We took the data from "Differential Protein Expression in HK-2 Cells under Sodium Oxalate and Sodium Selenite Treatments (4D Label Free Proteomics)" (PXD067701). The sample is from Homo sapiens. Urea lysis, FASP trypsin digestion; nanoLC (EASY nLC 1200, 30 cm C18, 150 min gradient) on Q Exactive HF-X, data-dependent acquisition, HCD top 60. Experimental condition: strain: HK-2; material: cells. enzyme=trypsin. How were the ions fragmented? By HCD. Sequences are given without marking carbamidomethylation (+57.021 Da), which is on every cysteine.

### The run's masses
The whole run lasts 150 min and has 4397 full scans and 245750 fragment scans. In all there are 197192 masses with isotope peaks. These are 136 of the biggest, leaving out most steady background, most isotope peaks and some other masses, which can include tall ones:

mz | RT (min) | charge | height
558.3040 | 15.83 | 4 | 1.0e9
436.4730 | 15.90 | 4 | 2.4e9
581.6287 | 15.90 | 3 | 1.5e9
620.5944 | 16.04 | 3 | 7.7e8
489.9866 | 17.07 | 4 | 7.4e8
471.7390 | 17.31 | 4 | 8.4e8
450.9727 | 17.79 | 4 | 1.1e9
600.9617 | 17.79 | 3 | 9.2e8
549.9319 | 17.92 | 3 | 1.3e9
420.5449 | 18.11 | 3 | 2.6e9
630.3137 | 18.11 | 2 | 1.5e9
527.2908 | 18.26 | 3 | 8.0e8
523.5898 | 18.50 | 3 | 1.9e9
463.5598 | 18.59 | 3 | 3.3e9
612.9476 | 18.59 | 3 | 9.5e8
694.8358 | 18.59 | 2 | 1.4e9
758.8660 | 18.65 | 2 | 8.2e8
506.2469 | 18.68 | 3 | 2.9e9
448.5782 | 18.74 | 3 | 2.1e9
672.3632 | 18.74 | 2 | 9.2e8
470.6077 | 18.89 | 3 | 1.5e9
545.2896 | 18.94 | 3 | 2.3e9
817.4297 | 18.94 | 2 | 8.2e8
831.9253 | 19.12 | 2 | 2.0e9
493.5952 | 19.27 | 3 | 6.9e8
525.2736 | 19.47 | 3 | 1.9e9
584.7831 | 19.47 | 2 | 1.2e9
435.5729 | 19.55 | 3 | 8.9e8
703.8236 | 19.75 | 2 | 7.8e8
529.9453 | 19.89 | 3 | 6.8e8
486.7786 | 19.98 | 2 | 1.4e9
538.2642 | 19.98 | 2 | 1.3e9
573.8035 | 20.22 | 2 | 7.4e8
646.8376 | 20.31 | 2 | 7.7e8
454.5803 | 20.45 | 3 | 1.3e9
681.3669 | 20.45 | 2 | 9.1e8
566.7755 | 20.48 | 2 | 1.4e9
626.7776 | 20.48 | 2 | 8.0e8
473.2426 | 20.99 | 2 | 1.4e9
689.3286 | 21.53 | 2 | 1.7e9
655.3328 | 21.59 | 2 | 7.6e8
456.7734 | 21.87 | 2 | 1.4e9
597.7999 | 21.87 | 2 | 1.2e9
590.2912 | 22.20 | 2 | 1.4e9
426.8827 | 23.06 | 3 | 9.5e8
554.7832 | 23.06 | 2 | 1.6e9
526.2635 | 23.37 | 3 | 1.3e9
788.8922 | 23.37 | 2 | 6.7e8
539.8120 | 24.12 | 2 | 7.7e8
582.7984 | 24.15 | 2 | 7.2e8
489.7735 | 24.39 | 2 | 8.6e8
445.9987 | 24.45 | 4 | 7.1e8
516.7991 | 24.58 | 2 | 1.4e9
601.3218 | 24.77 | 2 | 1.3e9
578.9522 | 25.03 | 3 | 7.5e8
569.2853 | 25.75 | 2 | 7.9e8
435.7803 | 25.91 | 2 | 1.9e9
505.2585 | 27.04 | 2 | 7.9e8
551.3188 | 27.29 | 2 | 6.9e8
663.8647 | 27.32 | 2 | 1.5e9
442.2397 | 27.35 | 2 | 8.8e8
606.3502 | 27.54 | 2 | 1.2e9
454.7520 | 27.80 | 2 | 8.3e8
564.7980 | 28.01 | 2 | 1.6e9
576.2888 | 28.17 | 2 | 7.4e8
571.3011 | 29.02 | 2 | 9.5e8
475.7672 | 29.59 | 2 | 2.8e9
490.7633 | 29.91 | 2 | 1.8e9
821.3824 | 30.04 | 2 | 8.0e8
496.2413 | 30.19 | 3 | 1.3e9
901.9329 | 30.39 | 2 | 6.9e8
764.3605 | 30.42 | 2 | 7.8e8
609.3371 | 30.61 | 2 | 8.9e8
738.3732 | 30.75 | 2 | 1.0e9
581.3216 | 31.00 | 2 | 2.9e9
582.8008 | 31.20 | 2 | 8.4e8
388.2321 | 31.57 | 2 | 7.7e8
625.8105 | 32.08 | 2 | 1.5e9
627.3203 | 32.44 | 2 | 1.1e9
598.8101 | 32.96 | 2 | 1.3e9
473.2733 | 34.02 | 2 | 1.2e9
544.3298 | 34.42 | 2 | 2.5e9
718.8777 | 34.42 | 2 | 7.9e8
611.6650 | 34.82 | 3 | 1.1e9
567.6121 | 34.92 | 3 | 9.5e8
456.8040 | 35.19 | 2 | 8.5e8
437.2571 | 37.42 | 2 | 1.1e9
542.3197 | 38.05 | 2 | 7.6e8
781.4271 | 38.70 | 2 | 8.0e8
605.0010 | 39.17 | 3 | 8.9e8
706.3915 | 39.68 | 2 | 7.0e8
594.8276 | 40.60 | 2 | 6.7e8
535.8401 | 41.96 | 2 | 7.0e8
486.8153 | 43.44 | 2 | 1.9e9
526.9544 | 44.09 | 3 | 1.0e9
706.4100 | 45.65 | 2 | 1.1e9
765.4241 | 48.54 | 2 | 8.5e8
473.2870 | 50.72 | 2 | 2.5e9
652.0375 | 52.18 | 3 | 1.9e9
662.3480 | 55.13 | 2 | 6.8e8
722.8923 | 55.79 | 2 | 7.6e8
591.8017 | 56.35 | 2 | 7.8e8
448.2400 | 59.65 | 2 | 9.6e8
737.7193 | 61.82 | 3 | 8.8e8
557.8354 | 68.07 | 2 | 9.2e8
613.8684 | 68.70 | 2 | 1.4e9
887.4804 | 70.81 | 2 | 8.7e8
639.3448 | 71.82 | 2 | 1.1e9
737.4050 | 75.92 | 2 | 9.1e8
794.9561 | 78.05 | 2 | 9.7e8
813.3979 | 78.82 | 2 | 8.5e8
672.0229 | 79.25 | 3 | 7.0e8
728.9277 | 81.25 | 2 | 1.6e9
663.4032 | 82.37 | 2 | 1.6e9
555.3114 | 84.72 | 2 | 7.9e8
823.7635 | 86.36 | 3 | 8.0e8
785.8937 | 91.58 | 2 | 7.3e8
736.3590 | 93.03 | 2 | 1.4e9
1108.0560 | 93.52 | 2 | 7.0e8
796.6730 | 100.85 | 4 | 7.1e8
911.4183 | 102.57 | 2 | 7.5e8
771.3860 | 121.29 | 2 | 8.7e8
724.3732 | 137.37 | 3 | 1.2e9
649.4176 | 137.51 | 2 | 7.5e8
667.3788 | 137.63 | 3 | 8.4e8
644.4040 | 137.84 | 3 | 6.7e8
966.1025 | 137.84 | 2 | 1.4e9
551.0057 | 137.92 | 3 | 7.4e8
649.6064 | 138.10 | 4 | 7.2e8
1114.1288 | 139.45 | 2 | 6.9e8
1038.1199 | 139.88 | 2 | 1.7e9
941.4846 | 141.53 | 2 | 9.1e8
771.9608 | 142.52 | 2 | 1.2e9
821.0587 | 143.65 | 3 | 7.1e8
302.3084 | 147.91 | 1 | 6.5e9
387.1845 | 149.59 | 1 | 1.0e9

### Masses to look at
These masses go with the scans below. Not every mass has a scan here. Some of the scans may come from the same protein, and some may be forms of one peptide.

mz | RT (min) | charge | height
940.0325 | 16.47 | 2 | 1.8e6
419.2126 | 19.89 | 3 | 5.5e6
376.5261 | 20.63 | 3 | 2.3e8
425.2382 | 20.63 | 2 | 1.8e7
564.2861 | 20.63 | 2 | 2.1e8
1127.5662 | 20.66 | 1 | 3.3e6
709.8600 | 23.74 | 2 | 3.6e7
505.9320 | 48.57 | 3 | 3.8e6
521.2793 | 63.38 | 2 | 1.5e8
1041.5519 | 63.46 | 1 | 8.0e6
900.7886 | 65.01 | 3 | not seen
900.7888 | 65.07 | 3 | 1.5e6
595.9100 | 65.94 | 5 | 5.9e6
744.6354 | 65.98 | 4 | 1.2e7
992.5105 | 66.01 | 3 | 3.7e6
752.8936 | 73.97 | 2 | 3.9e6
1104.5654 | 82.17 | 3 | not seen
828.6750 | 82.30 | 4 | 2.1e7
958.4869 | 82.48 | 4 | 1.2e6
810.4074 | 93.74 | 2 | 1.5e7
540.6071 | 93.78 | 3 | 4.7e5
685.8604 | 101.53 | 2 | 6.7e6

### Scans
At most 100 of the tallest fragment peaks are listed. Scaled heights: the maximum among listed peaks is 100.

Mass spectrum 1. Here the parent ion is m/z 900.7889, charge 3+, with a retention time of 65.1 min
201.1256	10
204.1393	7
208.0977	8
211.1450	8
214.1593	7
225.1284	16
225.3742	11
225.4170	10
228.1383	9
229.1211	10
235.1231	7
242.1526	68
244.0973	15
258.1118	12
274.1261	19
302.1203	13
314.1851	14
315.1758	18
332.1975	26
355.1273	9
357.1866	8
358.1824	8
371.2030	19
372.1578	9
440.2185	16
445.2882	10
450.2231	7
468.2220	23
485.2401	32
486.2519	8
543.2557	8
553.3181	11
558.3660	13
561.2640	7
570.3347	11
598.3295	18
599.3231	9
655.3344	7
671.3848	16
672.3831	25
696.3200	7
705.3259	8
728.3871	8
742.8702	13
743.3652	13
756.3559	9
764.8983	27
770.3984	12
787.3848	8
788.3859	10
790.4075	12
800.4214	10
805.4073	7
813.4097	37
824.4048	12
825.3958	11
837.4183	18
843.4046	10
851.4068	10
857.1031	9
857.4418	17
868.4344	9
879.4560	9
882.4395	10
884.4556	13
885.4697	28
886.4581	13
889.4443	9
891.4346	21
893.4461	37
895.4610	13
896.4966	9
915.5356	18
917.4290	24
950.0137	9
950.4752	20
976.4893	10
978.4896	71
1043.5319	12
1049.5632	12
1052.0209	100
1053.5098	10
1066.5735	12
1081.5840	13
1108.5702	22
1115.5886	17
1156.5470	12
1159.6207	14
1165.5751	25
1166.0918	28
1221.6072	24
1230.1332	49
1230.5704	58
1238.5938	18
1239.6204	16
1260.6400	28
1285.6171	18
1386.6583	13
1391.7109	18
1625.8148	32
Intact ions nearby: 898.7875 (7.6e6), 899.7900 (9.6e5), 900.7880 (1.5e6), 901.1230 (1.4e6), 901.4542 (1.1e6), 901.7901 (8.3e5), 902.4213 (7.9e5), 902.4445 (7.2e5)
Top hit: IQENIFGICPHMTEDNKDLIQGK, 0.90
Fragment annotation:
* 204.1393 = y2
* 332.1975 = y3
* 445.2882 = y4
* 558.3660 = y5
* 915.5356 = y8
* 1159.6207 = y10
* 1260.6400 = y11
* 1391.7109 = y12
* 1625.8148 = y14
* 813.4097 = y14++
* 978.4896 = y17++
* 1052.0209 = y18++
* 1108.5702 = y19++
* 1165.5751 = y20++
* 242.1526 = b2
* 371.2030 = b3
* 485.2401 = b4
* 598.3295 = b5
* 655.3344 = b11++
* 314.1851 = y3-H2O
* 315.1758 = y3-NH3
* 756.3559 = y13-NH3++
* 1221.6072 = y21-NH3++
* 1285.6171 = y22-NH3++
* 225.1284 = b2-NH3
* 468.2220 = b4-NH3
* 214.1593 = a2
* 570.3347 = a5
* 372.1578 = int. QEN

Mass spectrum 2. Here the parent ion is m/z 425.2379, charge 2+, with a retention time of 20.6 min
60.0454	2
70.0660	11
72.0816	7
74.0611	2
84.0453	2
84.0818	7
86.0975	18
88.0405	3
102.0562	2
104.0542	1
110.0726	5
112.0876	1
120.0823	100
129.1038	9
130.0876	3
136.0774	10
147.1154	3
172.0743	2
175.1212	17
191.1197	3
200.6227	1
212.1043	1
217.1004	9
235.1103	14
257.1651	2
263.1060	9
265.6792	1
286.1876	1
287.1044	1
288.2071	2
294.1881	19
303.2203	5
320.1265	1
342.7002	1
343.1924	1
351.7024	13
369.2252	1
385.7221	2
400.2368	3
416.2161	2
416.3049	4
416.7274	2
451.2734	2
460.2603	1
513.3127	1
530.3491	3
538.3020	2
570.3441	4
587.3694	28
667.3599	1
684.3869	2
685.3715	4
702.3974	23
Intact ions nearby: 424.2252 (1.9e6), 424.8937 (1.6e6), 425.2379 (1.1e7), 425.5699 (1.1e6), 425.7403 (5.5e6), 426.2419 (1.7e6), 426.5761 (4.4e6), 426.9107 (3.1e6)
Top hit: FDGNLKR, 0.98
Fragment annotation:
* 175.1212 = y1
* 303.2203 = y2
* 416.3049 = y3
* 530.3491 = y4
* 265.6792 = y4++
* 587.3694 = y5
* 294.1881 = y5++
* 702.3974 = y6
* 351.7024 = y6++
* 263.1060 = b2
* 320.1265 = b3
* 286.1876 = y2-NH3
* 257.1651 = y4-NH3++
* 570.3441 = y5-NH3
* 684.3869 = y6-H2O
* 685.3715 = y6-NH3
* 342.7002 = y6-H2O++
* 343.1924 = y6-NH3++
* 235.1103 = a2
* 416.7274 = prec-NH3++
* 172.0743 = int. GN
* 287.1044 = int. DGN
* 84.0818 = imm K-NH3
* 86.0975 = imm L/I
* 88.0405 = imm D
* 112.0876 = imm R-NH3
* 120.0823 = imm F

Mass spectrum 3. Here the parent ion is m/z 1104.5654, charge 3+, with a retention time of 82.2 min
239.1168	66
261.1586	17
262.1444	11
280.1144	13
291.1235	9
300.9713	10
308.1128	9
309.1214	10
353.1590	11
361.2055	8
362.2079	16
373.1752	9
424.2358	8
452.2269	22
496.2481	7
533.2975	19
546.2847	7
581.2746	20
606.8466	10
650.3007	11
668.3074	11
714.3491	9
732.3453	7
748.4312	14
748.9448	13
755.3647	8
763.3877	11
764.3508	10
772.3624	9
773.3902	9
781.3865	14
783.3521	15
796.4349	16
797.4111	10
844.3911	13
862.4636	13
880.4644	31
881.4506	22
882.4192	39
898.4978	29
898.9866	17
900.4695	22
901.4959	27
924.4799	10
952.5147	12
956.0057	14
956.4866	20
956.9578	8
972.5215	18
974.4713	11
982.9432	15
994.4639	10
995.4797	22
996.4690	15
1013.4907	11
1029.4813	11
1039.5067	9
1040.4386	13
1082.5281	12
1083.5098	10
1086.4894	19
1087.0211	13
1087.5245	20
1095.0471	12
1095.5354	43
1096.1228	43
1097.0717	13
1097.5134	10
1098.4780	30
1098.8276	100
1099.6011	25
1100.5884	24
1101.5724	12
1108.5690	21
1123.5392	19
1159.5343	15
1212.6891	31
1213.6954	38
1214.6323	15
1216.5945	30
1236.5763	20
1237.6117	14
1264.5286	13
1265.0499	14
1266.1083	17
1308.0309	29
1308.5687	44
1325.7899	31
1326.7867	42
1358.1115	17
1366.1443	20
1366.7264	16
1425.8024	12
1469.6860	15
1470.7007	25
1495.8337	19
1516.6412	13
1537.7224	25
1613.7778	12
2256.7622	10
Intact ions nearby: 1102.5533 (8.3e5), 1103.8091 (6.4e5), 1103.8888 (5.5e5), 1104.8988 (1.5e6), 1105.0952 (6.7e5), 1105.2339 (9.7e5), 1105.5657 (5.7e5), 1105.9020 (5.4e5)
Top hit: HTNVESLVNEYDDNGEGIILFRPSHLTNK, 0.99
Fragment annotation:
* 261.1586 = y2
* 362.2079 = y3
* 796.4349 = y7
* 952.5147 = y8
* 1099.6011 = y9
* 1212.6891 = y10
* 606.8466 = y10++
* 1325.7899 = y11
* 748.4312 = y13++
* 898.4978 = y16++
* 956.0057 = y17++
* 1095.0471 = y19++
* 1216.5945 = y21++
* 1266.1083 = y22++
* 239.1168 = b2
* 353.1590 = b3
* 452.2269 = b4
* 581.2746 = b5
* 668.3074 = b6
* 781.3865 = b7
* 880.4644 = b8
* 1123.5392 = b10
* 1516.6412 = b13
* 650.3007 = b6-H2O
* 763.3877 = b7-H2O
* 764.3508 = b7-NH3
* 1213.6954 = y10 M+1
* 1326.7867 = y11 M+1

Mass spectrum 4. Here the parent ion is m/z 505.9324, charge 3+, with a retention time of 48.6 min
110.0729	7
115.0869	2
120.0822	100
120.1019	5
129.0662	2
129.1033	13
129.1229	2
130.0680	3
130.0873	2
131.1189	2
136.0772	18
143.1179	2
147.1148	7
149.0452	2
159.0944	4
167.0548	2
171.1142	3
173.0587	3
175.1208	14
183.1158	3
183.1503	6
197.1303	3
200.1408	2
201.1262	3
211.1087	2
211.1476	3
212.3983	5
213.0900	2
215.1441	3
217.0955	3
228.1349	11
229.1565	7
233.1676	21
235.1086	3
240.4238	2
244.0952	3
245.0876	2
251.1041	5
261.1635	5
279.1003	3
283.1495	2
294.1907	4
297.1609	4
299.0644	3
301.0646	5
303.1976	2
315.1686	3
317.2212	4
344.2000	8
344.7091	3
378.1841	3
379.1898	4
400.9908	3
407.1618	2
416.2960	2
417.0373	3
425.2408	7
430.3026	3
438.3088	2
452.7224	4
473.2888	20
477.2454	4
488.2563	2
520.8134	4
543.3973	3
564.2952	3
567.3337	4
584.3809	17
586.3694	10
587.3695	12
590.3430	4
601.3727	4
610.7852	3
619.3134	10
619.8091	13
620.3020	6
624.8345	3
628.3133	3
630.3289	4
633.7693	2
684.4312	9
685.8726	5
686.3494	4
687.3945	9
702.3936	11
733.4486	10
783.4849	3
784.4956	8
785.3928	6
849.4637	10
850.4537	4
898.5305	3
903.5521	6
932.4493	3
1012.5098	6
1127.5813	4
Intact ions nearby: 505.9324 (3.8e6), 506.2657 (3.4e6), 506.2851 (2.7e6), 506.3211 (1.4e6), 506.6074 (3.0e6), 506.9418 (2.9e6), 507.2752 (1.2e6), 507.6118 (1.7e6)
Relative to scan 2, the neutral mass is about 666.31 Da heavier. The peaks in common include that scan's y1, y3, y5, y5++ and y6.
Top hit: FLQDYFDGNLKR, 0.99
Fragment annotation:
* 175.1208 = y1
* 416.2960 = y3
* 587.3695 = y5
* 294.1907 = y5++
* 702.3936 = y6
* 849.4637 = y7
* 425.2408 = y7++
* 1012.5098 = y8
* 1127.5813 = y9
* 628.3133 = y10++
* 261.1635 = b2
* 200.1408 = y3-NH3++
* 619.3134 = y10-H2O++
* 619.8091 = y10-NH3++
* 233.1676 = a2
* 407.1618 = int. QDY
* 120.0822 = imm F
* 136.0772 = imm Y

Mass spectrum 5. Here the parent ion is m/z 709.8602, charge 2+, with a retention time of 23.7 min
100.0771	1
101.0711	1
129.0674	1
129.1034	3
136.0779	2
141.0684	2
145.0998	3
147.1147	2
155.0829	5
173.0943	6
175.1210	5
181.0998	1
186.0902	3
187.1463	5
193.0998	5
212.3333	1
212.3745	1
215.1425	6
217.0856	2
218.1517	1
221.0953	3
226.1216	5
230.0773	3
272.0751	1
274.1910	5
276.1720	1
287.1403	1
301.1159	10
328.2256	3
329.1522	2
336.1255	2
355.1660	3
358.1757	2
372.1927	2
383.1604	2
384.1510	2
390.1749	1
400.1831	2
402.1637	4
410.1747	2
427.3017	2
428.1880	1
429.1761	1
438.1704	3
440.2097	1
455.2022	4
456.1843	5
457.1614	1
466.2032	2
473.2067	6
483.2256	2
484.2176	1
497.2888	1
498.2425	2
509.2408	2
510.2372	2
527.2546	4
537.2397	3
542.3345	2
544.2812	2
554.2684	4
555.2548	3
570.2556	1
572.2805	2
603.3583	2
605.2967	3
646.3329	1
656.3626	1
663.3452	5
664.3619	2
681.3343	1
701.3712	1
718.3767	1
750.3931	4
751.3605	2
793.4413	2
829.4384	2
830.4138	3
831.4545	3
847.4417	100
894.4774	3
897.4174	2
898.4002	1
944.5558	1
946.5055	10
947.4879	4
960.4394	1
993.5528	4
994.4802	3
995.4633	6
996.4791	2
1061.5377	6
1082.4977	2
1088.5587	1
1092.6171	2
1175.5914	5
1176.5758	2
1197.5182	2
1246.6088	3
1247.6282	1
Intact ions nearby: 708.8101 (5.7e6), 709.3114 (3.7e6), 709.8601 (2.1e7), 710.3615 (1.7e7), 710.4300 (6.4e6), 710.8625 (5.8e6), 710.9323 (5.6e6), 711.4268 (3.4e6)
Top hit: ATANDVPSPYEVR, 0.99
Fragment annotation:
* 175.1210 = y1
* 274.1910 = y2
* 663.3452 = y5
* 750.3931 = y6
* 847.4417 = y7
* 946.5055 = y8
* 1061.5377 = y9
* 1175.5914 = y10
* 1246.6088 = y11
* 173.0943 = b2
* 358.1757 = b4
* 473.2067 = b5
* 572.2805 = b6
* 646.3329 = y5-NH3
* 829.4384 = y7-H2O
* 830.4138 = y7-NH3
* 155.0829 = b2-H2O
* 226.1216 = b3-H2O
* 455.2022 = b5-H2O
* 456.1843 = b5-NH3
* 554.2684 = b6-H2O
* 555.2548 = b6-NH3
* 145.0998 = a2
* 544.2812 = a6
* 186.0902 = int. AN
* 287.1403 = int. TAN
* 301.1159 = int. AND
* 329.1522 = int. NDV
* 402.1637 = int. TAND
* 136.0779 = imm Y

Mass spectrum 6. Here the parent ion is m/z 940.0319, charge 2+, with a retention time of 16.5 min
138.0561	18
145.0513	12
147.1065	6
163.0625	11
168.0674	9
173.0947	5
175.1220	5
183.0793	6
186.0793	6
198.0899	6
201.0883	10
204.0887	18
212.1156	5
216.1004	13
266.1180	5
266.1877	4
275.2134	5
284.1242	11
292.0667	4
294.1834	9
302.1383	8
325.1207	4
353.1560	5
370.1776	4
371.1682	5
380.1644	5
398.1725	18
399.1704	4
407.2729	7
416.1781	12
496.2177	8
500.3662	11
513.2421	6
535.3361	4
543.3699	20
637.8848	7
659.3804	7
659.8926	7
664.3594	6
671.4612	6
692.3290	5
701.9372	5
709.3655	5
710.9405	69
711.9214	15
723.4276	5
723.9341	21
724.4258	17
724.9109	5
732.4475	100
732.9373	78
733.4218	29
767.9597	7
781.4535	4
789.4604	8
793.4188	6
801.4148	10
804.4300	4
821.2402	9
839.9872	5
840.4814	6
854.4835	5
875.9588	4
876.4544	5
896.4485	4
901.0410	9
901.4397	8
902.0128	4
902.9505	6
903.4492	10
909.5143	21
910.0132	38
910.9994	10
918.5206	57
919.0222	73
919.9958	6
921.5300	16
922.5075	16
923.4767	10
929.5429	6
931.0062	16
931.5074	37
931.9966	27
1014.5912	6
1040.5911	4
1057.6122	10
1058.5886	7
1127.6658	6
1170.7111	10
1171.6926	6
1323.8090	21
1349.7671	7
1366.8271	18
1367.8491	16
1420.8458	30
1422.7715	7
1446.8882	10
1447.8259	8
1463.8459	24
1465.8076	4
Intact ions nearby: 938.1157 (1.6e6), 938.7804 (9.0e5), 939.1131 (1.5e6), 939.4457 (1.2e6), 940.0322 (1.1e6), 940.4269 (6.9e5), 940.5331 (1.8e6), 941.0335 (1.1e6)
Top hit: EATNPPVIQEEKPK(+43.01)KK, 0.70; else EATNPPVIQEEKPKKK(+43.01), 0.10; else something else, 0.20
Positional isomers that this scan does not fully resolve.
Fragment annotation for the first candidate:
* 275.2134 = y2
* 543.3699 = y4
* 671.4612 = y5
* 929.5429 = y7
* 1057.6122 = y8
* 1170.7111 = y9
* 1366.8271 = y11
* 1463.8459 = y12
* 732.4475 = y12++
* 789.4604 = y13++
* 839.9872 = y14++
* 201.0883 = b2
* 302.1383 = b3
* 416.1781 = b4
* 513.2421 = b5
* 709.3655 = b7
* 1040.5911 = y8-NH3
* 1349.7671 = y11-NH3
* 723.4276 = y12-H2O++
* 723.9341 = y12-NH3++
* 183.0793 = b2-H2O
* 284.1242 = b3-H2O
* 398.1725 = b4-H2O
* 496.2177 = b5-NH3
* 692.3290 = b7-NH3
* 804.4300 = b8-H2O
* 173.0947 = a2
* 931.0062 = prec-H2O++
* 931.5074 = prec-NH3++
* 840.4814 = y14++ M+1

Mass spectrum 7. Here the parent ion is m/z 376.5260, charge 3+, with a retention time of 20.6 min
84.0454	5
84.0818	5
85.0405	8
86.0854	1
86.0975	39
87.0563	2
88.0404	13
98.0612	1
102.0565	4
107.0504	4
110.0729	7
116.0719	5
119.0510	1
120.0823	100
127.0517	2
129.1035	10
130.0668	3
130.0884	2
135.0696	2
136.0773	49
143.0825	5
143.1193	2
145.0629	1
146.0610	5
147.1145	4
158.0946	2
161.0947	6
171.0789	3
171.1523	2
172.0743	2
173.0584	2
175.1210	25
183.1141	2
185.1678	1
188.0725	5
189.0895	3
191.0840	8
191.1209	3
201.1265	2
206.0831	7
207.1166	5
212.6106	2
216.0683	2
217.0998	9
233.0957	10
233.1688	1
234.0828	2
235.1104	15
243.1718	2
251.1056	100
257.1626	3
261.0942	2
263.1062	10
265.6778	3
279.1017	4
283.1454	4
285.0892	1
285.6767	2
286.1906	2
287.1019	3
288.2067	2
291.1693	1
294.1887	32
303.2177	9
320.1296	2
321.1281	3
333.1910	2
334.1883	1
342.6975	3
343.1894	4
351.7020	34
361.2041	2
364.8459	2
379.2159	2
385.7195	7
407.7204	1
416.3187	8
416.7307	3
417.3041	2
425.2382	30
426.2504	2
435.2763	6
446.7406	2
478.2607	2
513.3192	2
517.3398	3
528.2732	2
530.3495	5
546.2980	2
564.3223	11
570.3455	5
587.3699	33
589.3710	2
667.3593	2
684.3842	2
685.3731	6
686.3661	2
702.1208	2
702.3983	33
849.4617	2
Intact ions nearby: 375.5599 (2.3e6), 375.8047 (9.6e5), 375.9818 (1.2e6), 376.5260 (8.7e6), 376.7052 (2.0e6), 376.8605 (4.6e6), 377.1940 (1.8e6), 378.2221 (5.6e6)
Compared with scan 2, the neutral mass is about 278.09 Da heavier. The two peak together, so the shorter may have broken off the longer in the ion source. The peaks in common include that scan's y1, y2, y4, y4++, y5, y5++, y6 and y6++.
Top hit: DYFDGNLKR, 0.99
Fragment annotation:
* 175.1210 = y1
* 303.2177 = y2
* 530.3495 = y4
* 265.6778 = y4++
* 587.3699 = y5
* 294.1887 = y5++
* 702.3983 = y6
* 351.7020 = y6++
* 849.4617 = y7
* 425.2382 = y7++
* 279.1017 = b2
* 158.0946 = y1-NH3
* 286.1906 = y2-NH3
* 513.3192 = y4-NH3
* 257.1626 = y4-NH3++
* 570.3455 = y5-NH3
* 285.6767 = y5-NH3++
* 684.3842 = y6-H2O
* 685.3731 = y6-NH3
* 342.6975 = y6-H2O++
* 343.1894 = y6-NH3++
* 88.0404 = a1
* 251.1056 = a2
* 145.0629 = int. DG-CO
* 172.0743 = int. GN
* 173.0584 = int. DG
* 235.1104 = int. FD-CO
* 263.1062 = int. FD
* 287.1019 = int. DGN
* 320.1296 = int. FDG
* 84.0818 = imm K-NH3
* 86.0975 = imm L/I
* 87.0563 = imm N
* 120.0823 = imm F
* 136.0773 = imm Y

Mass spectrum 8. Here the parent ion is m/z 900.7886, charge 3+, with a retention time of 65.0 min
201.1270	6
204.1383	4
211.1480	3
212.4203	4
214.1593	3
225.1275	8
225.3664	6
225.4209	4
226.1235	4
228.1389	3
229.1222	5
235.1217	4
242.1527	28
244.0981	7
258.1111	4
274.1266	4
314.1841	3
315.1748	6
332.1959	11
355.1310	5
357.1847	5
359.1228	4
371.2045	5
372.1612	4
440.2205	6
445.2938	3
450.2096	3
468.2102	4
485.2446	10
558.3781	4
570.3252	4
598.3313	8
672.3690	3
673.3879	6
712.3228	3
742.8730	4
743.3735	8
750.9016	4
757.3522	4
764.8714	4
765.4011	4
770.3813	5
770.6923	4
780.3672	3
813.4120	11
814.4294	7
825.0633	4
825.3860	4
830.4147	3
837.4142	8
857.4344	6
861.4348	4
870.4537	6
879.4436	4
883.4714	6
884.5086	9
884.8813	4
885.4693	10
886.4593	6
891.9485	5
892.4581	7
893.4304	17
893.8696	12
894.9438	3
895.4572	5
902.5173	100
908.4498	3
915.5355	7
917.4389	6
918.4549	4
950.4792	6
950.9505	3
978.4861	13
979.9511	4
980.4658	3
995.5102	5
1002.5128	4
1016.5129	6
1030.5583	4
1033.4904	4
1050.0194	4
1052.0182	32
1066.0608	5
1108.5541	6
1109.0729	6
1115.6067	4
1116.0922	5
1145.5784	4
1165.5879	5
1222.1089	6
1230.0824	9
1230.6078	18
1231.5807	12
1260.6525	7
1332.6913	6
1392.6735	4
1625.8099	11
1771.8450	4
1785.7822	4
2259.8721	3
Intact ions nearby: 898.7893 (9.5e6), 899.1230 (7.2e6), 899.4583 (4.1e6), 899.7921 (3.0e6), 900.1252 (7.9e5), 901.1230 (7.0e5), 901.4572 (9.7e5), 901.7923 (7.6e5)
The same precursor as scan 1 and at about the same time. Recurring here: scan 1's y8, y11, y14, y14++, y17++, y18++, y19++ and y20++.
Top hit: IQENIFGICPHMTEDNKDLIQGK, 0.99
Fragment annotation:
* 204.1383 = y2
* 332.1959 = y3
* 673.3879 = y6
* 915.5355 = y8
* 1030.5583 = y9
* 1260.6525 = y11
* 764.8714 = y13++
* 1625.8099 = y14
* 813.4120 = y14++
* 893.4304 = y15++
* 978.4861 = y17++
* 1052.0182 = y18++
* 1108.5541 = y19++
* 1165.5879 = y20++
* 1230.0824 = y21++
* 242.1527 = b2
* 485.2446 = b4
* 598.3313 = b5
* 1785.7822 = b15
* 314.1841 = y3-H2O
* 315.1748 = y3-NH3
* 225.1275 = b2-NH3
* 468.2102 = b4-NH3
* 712.3228 = b12-NH3++
* 884.8813 = b15-NH3++
* 214.1593 = a2
* 359.1228 = int. EDN

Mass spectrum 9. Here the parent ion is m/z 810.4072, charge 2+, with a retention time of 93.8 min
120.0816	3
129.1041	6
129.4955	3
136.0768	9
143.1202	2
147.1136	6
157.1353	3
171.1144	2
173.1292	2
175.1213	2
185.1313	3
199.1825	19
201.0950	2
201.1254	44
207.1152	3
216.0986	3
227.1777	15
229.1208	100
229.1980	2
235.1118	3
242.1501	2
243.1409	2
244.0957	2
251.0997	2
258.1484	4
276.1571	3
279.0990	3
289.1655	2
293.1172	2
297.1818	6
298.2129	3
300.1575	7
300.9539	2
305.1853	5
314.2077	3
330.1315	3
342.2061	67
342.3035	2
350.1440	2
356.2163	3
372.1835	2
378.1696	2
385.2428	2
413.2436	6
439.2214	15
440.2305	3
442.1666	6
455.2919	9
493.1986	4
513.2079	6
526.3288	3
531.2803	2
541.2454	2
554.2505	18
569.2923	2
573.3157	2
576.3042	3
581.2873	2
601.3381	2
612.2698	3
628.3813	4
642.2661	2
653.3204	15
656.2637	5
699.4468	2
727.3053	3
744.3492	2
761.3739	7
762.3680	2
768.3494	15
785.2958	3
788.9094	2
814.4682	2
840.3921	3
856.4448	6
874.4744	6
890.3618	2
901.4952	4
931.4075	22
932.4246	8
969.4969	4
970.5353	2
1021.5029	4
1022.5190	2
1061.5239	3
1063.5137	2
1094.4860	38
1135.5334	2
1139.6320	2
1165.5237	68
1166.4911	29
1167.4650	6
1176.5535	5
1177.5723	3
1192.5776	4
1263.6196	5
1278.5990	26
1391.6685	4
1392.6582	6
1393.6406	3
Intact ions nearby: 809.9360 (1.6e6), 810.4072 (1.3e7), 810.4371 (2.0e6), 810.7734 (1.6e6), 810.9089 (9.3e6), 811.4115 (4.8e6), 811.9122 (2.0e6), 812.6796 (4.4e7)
Top hit: DLLIAYYDVDYEK, 0.99
Fragment annotation:
* 147.1136 = y1
* 276.1571 = y2
* 439.2214 = y3
* 554.2505 = y4
* 653.3204 = y5
* 768.3494 = y6
* 931.4075 = y7
* 1094.4860 = y8
* 1165.5237 = y9
* 1278.5990 = y10
* 1391.6685 = y11
* 229.1208 = b2
* 342.2061 = b3
* 455.2919 = b4
* 526.3288 = b5
* 129.1041 = y1-H2O
* 258.1484 = y2-H2O
* 201.1254 = a2
* 314.2077 = a3
* 157.1353 = int. IA-CO
* 185.1313 = int. IA
* 199.1825 = int. LL-CO
* 207.1152 = int. AY-CO
* 227.1777 = int. LL
* 235.1118 = int. AY
* 279.0990 = int. YD
* 293.1172 = int. YE
* 298.2129 = int. LIA
* 330.1315 = int. DVD
* 378.1696 = int. YDV
* 442.1666 = int. YYD
* 493.1986 = int. YDVD
* 136.0768 = imm Y

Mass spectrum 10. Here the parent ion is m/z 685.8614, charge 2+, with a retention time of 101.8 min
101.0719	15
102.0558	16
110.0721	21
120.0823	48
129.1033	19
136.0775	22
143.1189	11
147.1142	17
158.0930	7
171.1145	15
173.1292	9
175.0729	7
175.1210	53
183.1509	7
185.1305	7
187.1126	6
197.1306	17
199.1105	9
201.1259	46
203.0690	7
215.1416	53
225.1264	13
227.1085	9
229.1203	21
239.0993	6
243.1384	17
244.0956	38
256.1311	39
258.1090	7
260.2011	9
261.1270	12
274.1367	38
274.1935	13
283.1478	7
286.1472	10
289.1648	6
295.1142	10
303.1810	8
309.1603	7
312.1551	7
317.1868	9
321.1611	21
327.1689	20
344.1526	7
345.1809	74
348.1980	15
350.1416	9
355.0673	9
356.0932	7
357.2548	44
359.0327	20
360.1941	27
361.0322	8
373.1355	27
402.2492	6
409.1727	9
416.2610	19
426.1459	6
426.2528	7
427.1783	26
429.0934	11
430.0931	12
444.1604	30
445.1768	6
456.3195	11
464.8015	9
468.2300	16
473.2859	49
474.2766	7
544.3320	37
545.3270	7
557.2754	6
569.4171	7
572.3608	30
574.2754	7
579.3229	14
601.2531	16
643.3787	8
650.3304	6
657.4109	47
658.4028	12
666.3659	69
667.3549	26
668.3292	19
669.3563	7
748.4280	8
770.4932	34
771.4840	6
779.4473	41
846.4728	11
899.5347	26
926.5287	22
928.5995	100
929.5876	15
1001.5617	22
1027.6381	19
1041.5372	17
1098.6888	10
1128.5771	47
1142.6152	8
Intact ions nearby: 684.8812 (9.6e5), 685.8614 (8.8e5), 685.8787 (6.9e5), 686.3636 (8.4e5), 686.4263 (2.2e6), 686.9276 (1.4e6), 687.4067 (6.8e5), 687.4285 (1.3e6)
Top hit: ELSDFISYLQR, 0.99
Fragment annotation:
* 175.1210 = y1
* 303.1810 = y2
* 416.2610 = y3
* 579.3229 = y4
* 666.3659 = y5
* 779.4473 = y6
* 926.5287 = y7
* 1041.5372 = y8
* 1128.5771 = y9
* 243.1384 = b2
* 158.0930 = y1-NH3
* 286.1472 = y2-NH3
* 225.1264 = b2-H2O
* 312.1551 = b3-H2O
* 427.1783 = b4-H2O
* 102.0558 = a1
* 215.1416 = a2
* 101.0719 = imm Q
* 120.0823 = imm F
* 136.0775 = imm Y

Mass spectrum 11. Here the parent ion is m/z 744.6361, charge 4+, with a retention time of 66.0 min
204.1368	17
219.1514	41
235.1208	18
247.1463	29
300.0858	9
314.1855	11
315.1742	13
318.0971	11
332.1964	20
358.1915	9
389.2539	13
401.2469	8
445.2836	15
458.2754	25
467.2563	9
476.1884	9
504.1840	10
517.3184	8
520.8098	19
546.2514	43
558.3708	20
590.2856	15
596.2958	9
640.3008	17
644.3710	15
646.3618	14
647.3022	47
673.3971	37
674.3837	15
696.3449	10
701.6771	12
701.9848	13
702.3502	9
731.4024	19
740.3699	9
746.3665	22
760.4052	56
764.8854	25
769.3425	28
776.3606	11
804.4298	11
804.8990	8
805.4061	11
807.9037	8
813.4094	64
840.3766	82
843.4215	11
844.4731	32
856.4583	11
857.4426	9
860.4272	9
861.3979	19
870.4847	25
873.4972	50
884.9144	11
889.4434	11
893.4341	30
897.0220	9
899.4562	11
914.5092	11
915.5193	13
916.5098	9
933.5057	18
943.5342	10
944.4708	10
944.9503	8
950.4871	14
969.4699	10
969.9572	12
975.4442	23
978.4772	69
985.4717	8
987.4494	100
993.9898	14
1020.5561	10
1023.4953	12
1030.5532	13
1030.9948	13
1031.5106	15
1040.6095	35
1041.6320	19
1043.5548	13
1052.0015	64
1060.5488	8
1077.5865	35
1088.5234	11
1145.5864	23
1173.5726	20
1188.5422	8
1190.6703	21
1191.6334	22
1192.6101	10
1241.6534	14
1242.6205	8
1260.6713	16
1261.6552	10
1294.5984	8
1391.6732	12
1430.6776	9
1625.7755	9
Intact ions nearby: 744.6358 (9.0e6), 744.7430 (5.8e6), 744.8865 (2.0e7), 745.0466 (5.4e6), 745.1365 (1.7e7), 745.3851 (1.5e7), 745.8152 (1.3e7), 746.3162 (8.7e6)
Relative to scan 1, this peptide measures about 275.17 Da heavier. The peaks in common include scan 1's y2, y3, y4, y5, y8, y14++, y17++ and y18++. Shifted by that mass: that scan's b2 to 517.3184 (b4 here), b3 to 646.3618 (b5 here), b4 to 760.4052 (b6 here), b5 to 873.4972 (b7 here).
Top hit: KFIQENIFGICPHMTEDNKDLIQGK, 0.99
Fragment annotation:
* 204.1368 = y2
* 332.1964 = y3
* 445.2836 = y4
* 558.3708 = y5
* 673.3971 = y6
* 401.2469 = y7++
* 915.5193 = y8
* 458.2754 = y8++
* 1030.5532 = y9
* 1260.6713 = y11
* 1391.6732 = y12
* 696.3449 = y12++
* 764.8854 = y13++
* 1625.7755 = y14
* 813.4094 = y14++
* 893.4341 = y15++
* 978.4772 = y17++
* 1052.0015 = y18++
* 701.6771 = y18+++
* 389.2539 = b3
* 517.3184 = b4
* 646.3618 = b5
* 760.4052 = b6
* 873.4972 = b7
* 1020.5561 = b8
* 1077.5865 = b9
* 1190.6703 = b10
* 1030.9948 = b17++
* 314.1855 = y3-H2O
* 1242.6205 = y11-H2O
* 804.8990 = y14-NH3++
* 884.9144 = y15-NH3++
* 969.4699 = y17-H2O++
* 969.9572 = y17-NH3++
* 315.1742 = b5-NH3++
* 856.4583 = b7-NH3
* 1060.5488 = b9-NH3
* 740.3699 = prec-NH3++++
* 235.1208 = int. PH
* 805.4061 = y14-NH3++ M+1

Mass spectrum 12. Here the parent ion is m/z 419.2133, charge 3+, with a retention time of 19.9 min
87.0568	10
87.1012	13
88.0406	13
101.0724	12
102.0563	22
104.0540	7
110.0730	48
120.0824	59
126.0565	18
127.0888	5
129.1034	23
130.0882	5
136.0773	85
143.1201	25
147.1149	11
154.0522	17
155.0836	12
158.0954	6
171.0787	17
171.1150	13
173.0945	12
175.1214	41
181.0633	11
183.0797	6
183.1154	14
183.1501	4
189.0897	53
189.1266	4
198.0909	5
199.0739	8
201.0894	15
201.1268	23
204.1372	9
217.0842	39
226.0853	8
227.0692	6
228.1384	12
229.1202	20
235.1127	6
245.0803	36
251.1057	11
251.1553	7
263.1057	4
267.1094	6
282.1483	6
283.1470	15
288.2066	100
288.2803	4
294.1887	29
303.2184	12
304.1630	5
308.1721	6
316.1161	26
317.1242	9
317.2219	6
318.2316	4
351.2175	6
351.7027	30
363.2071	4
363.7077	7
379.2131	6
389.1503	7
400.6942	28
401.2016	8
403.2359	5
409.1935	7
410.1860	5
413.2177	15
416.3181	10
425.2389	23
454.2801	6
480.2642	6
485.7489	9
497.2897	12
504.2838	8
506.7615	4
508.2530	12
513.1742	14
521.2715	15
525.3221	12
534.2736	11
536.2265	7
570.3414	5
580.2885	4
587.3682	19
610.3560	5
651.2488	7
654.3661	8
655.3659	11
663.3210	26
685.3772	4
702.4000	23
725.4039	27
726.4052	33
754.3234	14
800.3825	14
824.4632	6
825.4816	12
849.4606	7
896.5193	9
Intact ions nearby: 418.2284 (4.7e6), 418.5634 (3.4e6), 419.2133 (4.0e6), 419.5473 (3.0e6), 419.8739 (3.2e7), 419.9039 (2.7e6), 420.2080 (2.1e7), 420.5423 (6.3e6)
Relative to scan 7, the neutral mass is about 128.06 Da heavier. Shared peaks include scan 7's y1, y2, y5, y5++, y6, y6++, y7 and y7++.
Top hit: QDYFDGNLKR, 0.99
Fragment annotation:
* 175.1214 = y1
* 303.2184 = y2
* 587.3682 = y5
* 294.1887 = y5++
* 702.4000 = y6
* 351.7027 = y6++
* 849.4606 = y7
* 425.2389 = y7++
* 158.0954 = y1-NH3
* 570.3414 = y5-NH3
* 685.3772 = y6-NH3
* 226.0853 = b2-H2O
* 227.0692 = b2-NH3
* 389.1503 = b3-H2O
* 536.2265 = b4-H2O
* 651.2488 = b5-H2O
* 101.0724 = a1
* 87.0568 = imm N
* 88.0406 = imm D
* 120.0824 = imm F
* 136.0773 = imm Y

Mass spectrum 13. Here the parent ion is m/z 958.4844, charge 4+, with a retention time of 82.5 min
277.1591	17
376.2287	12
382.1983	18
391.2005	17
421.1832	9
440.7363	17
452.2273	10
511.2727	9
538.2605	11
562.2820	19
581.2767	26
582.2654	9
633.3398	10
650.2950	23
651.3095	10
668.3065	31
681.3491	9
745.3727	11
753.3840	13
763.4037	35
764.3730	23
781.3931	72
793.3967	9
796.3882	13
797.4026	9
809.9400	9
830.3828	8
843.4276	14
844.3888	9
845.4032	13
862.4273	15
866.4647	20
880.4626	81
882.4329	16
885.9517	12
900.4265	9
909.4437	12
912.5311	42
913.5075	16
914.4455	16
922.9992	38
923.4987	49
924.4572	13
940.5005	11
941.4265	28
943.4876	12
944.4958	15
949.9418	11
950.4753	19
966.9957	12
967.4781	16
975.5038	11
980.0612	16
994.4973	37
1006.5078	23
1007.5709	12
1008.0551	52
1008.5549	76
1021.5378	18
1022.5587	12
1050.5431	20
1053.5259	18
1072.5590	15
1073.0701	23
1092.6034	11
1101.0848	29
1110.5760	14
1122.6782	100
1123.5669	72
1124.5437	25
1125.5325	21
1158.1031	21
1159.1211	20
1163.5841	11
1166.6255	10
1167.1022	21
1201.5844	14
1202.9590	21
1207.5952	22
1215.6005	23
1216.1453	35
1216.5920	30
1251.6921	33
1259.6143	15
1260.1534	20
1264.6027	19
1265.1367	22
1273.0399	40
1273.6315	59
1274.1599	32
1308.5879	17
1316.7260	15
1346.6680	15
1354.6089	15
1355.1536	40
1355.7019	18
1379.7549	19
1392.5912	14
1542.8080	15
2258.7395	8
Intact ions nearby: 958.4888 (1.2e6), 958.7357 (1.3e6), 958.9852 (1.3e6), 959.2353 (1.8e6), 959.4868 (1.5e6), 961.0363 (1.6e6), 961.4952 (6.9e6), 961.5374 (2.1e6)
Compared with scan 3, the neutral mass is about 519.23 Da heavier. Recurring here: scan 3's b4, b5, b6, b7 and b8. Shifted by that mass, divided by the ion's charge: scan 3's y10++ to 866.4647 (y14++ here), y13++ to 1008.0551 (y17++ here), y16++ to 1158.1031 (y20++ here), y17++ to 1215.6005 (y21++ here).
Top hit: HTNVESLVNEYDDNGEGIILFRPSHLTNKFEDK, 0.90
Fragment annotation:
* 538.2605 = y4
* 866.4647 = y14++
* 922.9992 = y15++
* 1008.0551 = y17++
* 1072.5590 = y18++
* 1101.0848 = y19++
* 1158.1031 = y20++
* 1215.6005 = y21++
* 452.2273 = b4
* 581.2767 = b5
* 668.3065 = b6
* 781.3931 = b7
* 391.2005 = b7++
* 880.4626 = b8
* 440.7363 = b8++
* 994.4973 = b9
* 562.2820 = b10++
* 1201.5844 = y10-NH3
* 1264.6027 = y22-NH3++
* 650.2950 = b6-H2O
* 862.4273 = b8-H2O
* 923.4987 = y15++ M+1
* 1008.5549 = y17++ M+1
* 1073.0701 = y18++ M+1

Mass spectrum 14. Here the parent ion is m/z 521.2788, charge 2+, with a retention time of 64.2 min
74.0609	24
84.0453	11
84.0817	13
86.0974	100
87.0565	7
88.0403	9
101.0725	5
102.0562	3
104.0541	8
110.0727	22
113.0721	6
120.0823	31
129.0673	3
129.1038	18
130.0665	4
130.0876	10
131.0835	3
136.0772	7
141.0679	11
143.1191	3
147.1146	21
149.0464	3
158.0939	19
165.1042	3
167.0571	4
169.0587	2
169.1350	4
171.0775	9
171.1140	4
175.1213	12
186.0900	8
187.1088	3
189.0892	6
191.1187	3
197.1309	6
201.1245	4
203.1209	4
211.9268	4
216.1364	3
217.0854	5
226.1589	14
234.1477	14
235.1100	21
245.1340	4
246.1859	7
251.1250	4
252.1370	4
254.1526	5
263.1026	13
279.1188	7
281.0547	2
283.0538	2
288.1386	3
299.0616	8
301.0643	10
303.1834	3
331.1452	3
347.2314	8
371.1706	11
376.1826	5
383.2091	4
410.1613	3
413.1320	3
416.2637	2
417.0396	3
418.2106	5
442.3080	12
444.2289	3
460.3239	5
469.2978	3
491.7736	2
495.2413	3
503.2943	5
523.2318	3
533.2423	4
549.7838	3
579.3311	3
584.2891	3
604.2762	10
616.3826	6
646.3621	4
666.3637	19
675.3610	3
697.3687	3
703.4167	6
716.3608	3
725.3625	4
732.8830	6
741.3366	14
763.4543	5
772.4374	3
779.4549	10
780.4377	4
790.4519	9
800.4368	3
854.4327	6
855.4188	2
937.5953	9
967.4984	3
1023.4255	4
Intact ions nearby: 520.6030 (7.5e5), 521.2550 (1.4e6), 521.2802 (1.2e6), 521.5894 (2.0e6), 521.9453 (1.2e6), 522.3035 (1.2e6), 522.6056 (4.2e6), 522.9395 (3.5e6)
Relative to scan 10, the neutral mass is about 329.17 Da lighter. The peaks in common include that scan's y1, y2, y3, y4, y5 and y6.
Top hit: DFISYLQR, 0.85; else something else, 0.15
Fragment annotation:
* 175.1213 = y1
* 303.1834 = y2
* 416.2637 = y3
* 579.3311 = y4
* 666.3637 = y5
* 779.4549 = y6
* 263.1026 = b2
* 376.1826 = b3
* 158.0939 = y1-NH3
* 88.0403 = a1
* 235.1100 = a2
* 84.0453 = imm Q-NH3
* 86.0974 = imm L/I
* 101.0725 = imm Q
* 120.0823 = imm F
* 136.0772 = imm Y

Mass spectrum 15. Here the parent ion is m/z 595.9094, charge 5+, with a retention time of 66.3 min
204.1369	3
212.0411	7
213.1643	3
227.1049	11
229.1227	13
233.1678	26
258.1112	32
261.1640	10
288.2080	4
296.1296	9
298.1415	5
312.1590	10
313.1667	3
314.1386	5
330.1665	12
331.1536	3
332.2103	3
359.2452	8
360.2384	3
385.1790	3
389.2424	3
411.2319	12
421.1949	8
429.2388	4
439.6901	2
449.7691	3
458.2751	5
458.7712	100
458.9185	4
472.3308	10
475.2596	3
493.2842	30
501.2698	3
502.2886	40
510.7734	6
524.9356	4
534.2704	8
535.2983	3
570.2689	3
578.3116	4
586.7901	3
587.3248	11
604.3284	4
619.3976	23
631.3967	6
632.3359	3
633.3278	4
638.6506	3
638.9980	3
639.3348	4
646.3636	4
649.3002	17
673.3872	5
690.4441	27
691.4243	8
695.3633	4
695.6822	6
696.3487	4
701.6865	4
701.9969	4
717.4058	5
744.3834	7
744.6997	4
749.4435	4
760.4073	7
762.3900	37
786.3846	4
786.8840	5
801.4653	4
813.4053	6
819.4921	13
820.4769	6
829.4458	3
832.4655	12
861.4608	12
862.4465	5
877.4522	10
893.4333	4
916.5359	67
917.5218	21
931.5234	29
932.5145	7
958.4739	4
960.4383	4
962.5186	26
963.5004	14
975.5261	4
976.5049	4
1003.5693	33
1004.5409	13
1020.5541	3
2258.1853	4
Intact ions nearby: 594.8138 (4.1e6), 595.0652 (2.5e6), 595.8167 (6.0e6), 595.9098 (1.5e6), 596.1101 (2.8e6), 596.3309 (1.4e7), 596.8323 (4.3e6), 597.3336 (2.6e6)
The same neutral mass as scan 11, at another charge and at about the same time. The peaks in common include that scan's b8, y2, y6, y8++, y12++, y14++, y15++ and y18+++.
Top hit: KFIQENIFGICPHMTEDNKDLIQGK, 0.90
Fragment annotation:
* 204.1369 = y2
* 673.3872 = y6
* 458.2751 = y8++
* 696.3487 = y12++
* 813.4053 = y14++
* 893.4333 = y15++
* 701.6865 = y18+++
* 646.3636 = b5
* 760.4073 = b6
* 1020.5541 = b8
* 510.7734 = b8++
* 587.3248 = b10-NH3++

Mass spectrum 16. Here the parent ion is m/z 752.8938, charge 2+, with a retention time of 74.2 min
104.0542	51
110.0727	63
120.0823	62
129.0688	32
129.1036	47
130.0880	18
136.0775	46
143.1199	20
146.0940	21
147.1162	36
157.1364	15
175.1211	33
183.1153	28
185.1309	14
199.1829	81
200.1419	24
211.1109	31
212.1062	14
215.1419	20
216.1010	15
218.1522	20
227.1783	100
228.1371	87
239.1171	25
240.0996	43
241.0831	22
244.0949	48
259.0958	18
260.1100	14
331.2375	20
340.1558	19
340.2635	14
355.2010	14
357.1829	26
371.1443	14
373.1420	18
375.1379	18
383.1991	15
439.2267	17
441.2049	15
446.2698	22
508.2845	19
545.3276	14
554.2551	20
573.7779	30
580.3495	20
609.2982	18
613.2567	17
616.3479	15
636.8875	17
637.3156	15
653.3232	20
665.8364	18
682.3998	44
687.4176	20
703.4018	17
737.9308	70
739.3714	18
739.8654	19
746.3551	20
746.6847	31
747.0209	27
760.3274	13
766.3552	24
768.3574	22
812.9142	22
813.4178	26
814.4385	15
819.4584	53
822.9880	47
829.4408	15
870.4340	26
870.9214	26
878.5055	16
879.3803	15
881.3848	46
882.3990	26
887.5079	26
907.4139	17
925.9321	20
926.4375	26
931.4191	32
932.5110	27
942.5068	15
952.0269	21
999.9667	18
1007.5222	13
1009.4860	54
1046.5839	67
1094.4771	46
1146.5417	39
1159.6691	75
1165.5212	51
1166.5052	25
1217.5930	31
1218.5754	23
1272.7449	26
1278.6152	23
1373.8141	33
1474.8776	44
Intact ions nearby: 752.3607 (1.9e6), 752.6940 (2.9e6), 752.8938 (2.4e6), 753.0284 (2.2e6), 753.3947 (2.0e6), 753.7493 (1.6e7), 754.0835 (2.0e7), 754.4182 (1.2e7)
Relative to scan 9, this peptide measures about 115.03 Da lighter. Shared peaks include scan 9's y3, y4, y5, y6, y7, y8, y9 and y10. Shifted by that mass: scan 9's b3 to 227.1783 (b2 here), b4 to 340.2635 (b3 here).
Top hit: LLIAYYDVDYEK, 0.95
Fragment annotation:
* 147.1162 = y1
* 439.2267 = y3
* 554.2551 = y4
* 653.3232 = y5
* 768.3574 = y6
* 931.4191 = y7
* 1094.4771 = y8
* 1165.5212 = y9
* 1278.6152 = y10
* 227.1783 = b2
* 340.2635 = b3
* 129.1036 = y1-H2O
* 130.0880 = y1-NH3
* 199.1829 = a2
* 136.0775 = imm Y

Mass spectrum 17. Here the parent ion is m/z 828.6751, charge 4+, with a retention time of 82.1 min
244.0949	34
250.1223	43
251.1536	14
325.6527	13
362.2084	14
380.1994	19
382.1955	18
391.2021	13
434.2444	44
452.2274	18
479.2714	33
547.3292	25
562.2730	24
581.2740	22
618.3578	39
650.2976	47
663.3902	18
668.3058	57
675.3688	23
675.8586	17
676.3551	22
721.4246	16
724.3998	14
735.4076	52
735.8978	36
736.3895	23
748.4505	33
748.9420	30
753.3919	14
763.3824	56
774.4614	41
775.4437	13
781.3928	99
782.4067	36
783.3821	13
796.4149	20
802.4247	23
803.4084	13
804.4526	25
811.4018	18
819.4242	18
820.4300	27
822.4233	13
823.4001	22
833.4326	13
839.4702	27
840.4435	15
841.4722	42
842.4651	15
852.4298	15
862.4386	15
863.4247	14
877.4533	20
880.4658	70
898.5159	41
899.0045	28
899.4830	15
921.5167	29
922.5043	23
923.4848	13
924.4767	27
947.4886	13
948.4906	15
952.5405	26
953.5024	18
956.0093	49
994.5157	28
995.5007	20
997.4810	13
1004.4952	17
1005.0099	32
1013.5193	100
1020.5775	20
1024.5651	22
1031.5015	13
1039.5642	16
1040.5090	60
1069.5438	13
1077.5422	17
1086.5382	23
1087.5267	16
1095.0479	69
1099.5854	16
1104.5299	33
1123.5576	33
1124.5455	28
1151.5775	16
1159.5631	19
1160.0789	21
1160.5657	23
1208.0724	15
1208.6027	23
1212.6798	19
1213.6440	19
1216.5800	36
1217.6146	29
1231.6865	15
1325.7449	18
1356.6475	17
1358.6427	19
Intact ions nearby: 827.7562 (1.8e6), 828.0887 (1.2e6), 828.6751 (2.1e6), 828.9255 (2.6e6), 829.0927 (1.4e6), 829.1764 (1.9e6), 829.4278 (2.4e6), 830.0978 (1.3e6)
The same neutral mass as scan 3, at another charge and at about the same time. Shared peaks include that scan's b8, b10, y3, y9, y10, y17++, y19++ and y21++.
Top hit: HTNVESLVNEYDDNGEGIILFRPSHLTNK, 0.99
Fragment annotation:
* 362.2084 = y3
* 952.5405 = y8
* 1099.5854 = y9
* 1212.6798 = y10
* 1325.7449 = y11
* 663.3902 = y11++
* 748.4505 = y13++
* 841.4722 = y15++
* 956.0093 = y17++
* 1013.5193 = y18++
* 1095.0479 = y19++
* 1159.5631 = y20++
* 1216.5800 = y21++
* 811.4018 = y21+++
* 452.2274 = b4
* 581.2740 = b5
* 668.3058 = b6
* 781.3928 = b7
* 391.2021 = b7++
* 880.4658 = b8
* 1123.5576 = b10
* 562.2730 = b10++
* 804.4526 = y14-NH3++
* 947.4886 = y17-NH3++
* 1005.0099 = y18-NH3++
* 1086.5382 = y19-NH3++
* 1208.0724 = y21-NH3++
* 650.2976 = b6-H2O
* 325.6527 = b6-H2O++
* 763.3824 = b7-H2O
* 382.1955 = b7-H2O++
* 862.4386 = b8-H2O
* 863.4247 = b8-NH3
* 753.3919 = a7
* 244.0949 = int. NE

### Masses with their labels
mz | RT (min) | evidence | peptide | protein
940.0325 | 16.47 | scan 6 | EATNPPVIQEEKPK(+43.01)KK (uncertain) | PDIA3, if the peptide is right
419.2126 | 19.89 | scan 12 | QDYFDGNLKR | PDIA3
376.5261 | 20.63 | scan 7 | DYFDGNLKR | PDIA3
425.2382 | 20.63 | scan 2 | FDGNLKR | PDIA3
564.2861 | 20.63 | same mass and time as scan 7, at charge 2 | DYFDGNLKR | PDIA3
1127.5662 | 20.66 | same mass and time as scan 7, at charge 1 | DYFDGNLKR | PDIA3
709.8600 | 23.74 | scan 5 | ATANDVPSPYEVR | PDIA3
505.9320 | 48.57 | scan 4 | FLQDYFDGNLKR | PDIA3
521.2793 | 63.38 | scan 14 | DFISYLQR | PDIA3
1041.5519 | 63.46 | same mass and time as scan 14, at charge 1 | DFISYLQR | PDIA3
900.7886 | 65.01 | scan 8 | IQENIFGICPHMTEDNKDLIQGK | PDIA3
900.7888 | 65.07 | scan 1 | IQENIFGICPHMTEDNKDLIQGK | PDIA3
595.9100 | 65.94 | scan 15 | KFIQENIFGICPHMTEDNKDLIQGK | PDIA3
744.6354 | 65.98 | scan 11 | KFIQENIFGICPHMTEDNKDLIQGK | PDIA3
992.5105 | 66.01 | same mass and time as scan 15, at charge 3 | KFIQENIFGICPHMTEDNKDLIQGK | PDIA3
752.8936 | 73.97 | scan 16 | LLIAYYDVDYEK | PDIA3
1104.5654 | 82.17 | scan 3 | HTNVESLVNEYDDNGEGIILFRPSHLTNK | PDIA3
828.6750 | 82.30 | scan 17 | HTNVESLVNEYDDNGEGIILFRPSHLTNK | PDIA3
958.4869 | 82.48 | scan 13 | HTNVESLVNEYDDNGEGIILFRPSHLTNKFEDK | PDIA3
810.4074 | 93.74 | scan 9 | DLLIAYYDVDYEK | PDIA3
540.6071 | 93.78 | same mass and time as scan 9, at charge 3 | DLLIAYYDVDYEK | PDIA3
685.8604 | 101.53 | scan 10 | ELSDFISYLQR | PDIA3

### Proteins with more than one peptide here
- Scans 1, 2, 3, 4, 5, 7, 8, 9, 10, 11, 12, 13, 14, 15, 16 and 17: 13 peptides of Protein disulfide-isomerase A3 (PDIA3, P30101). These scans cover residues 186-218, 234-271, 352-363, 436-448 and 472-482 of its 505 residues. Scan 6 may belong here too.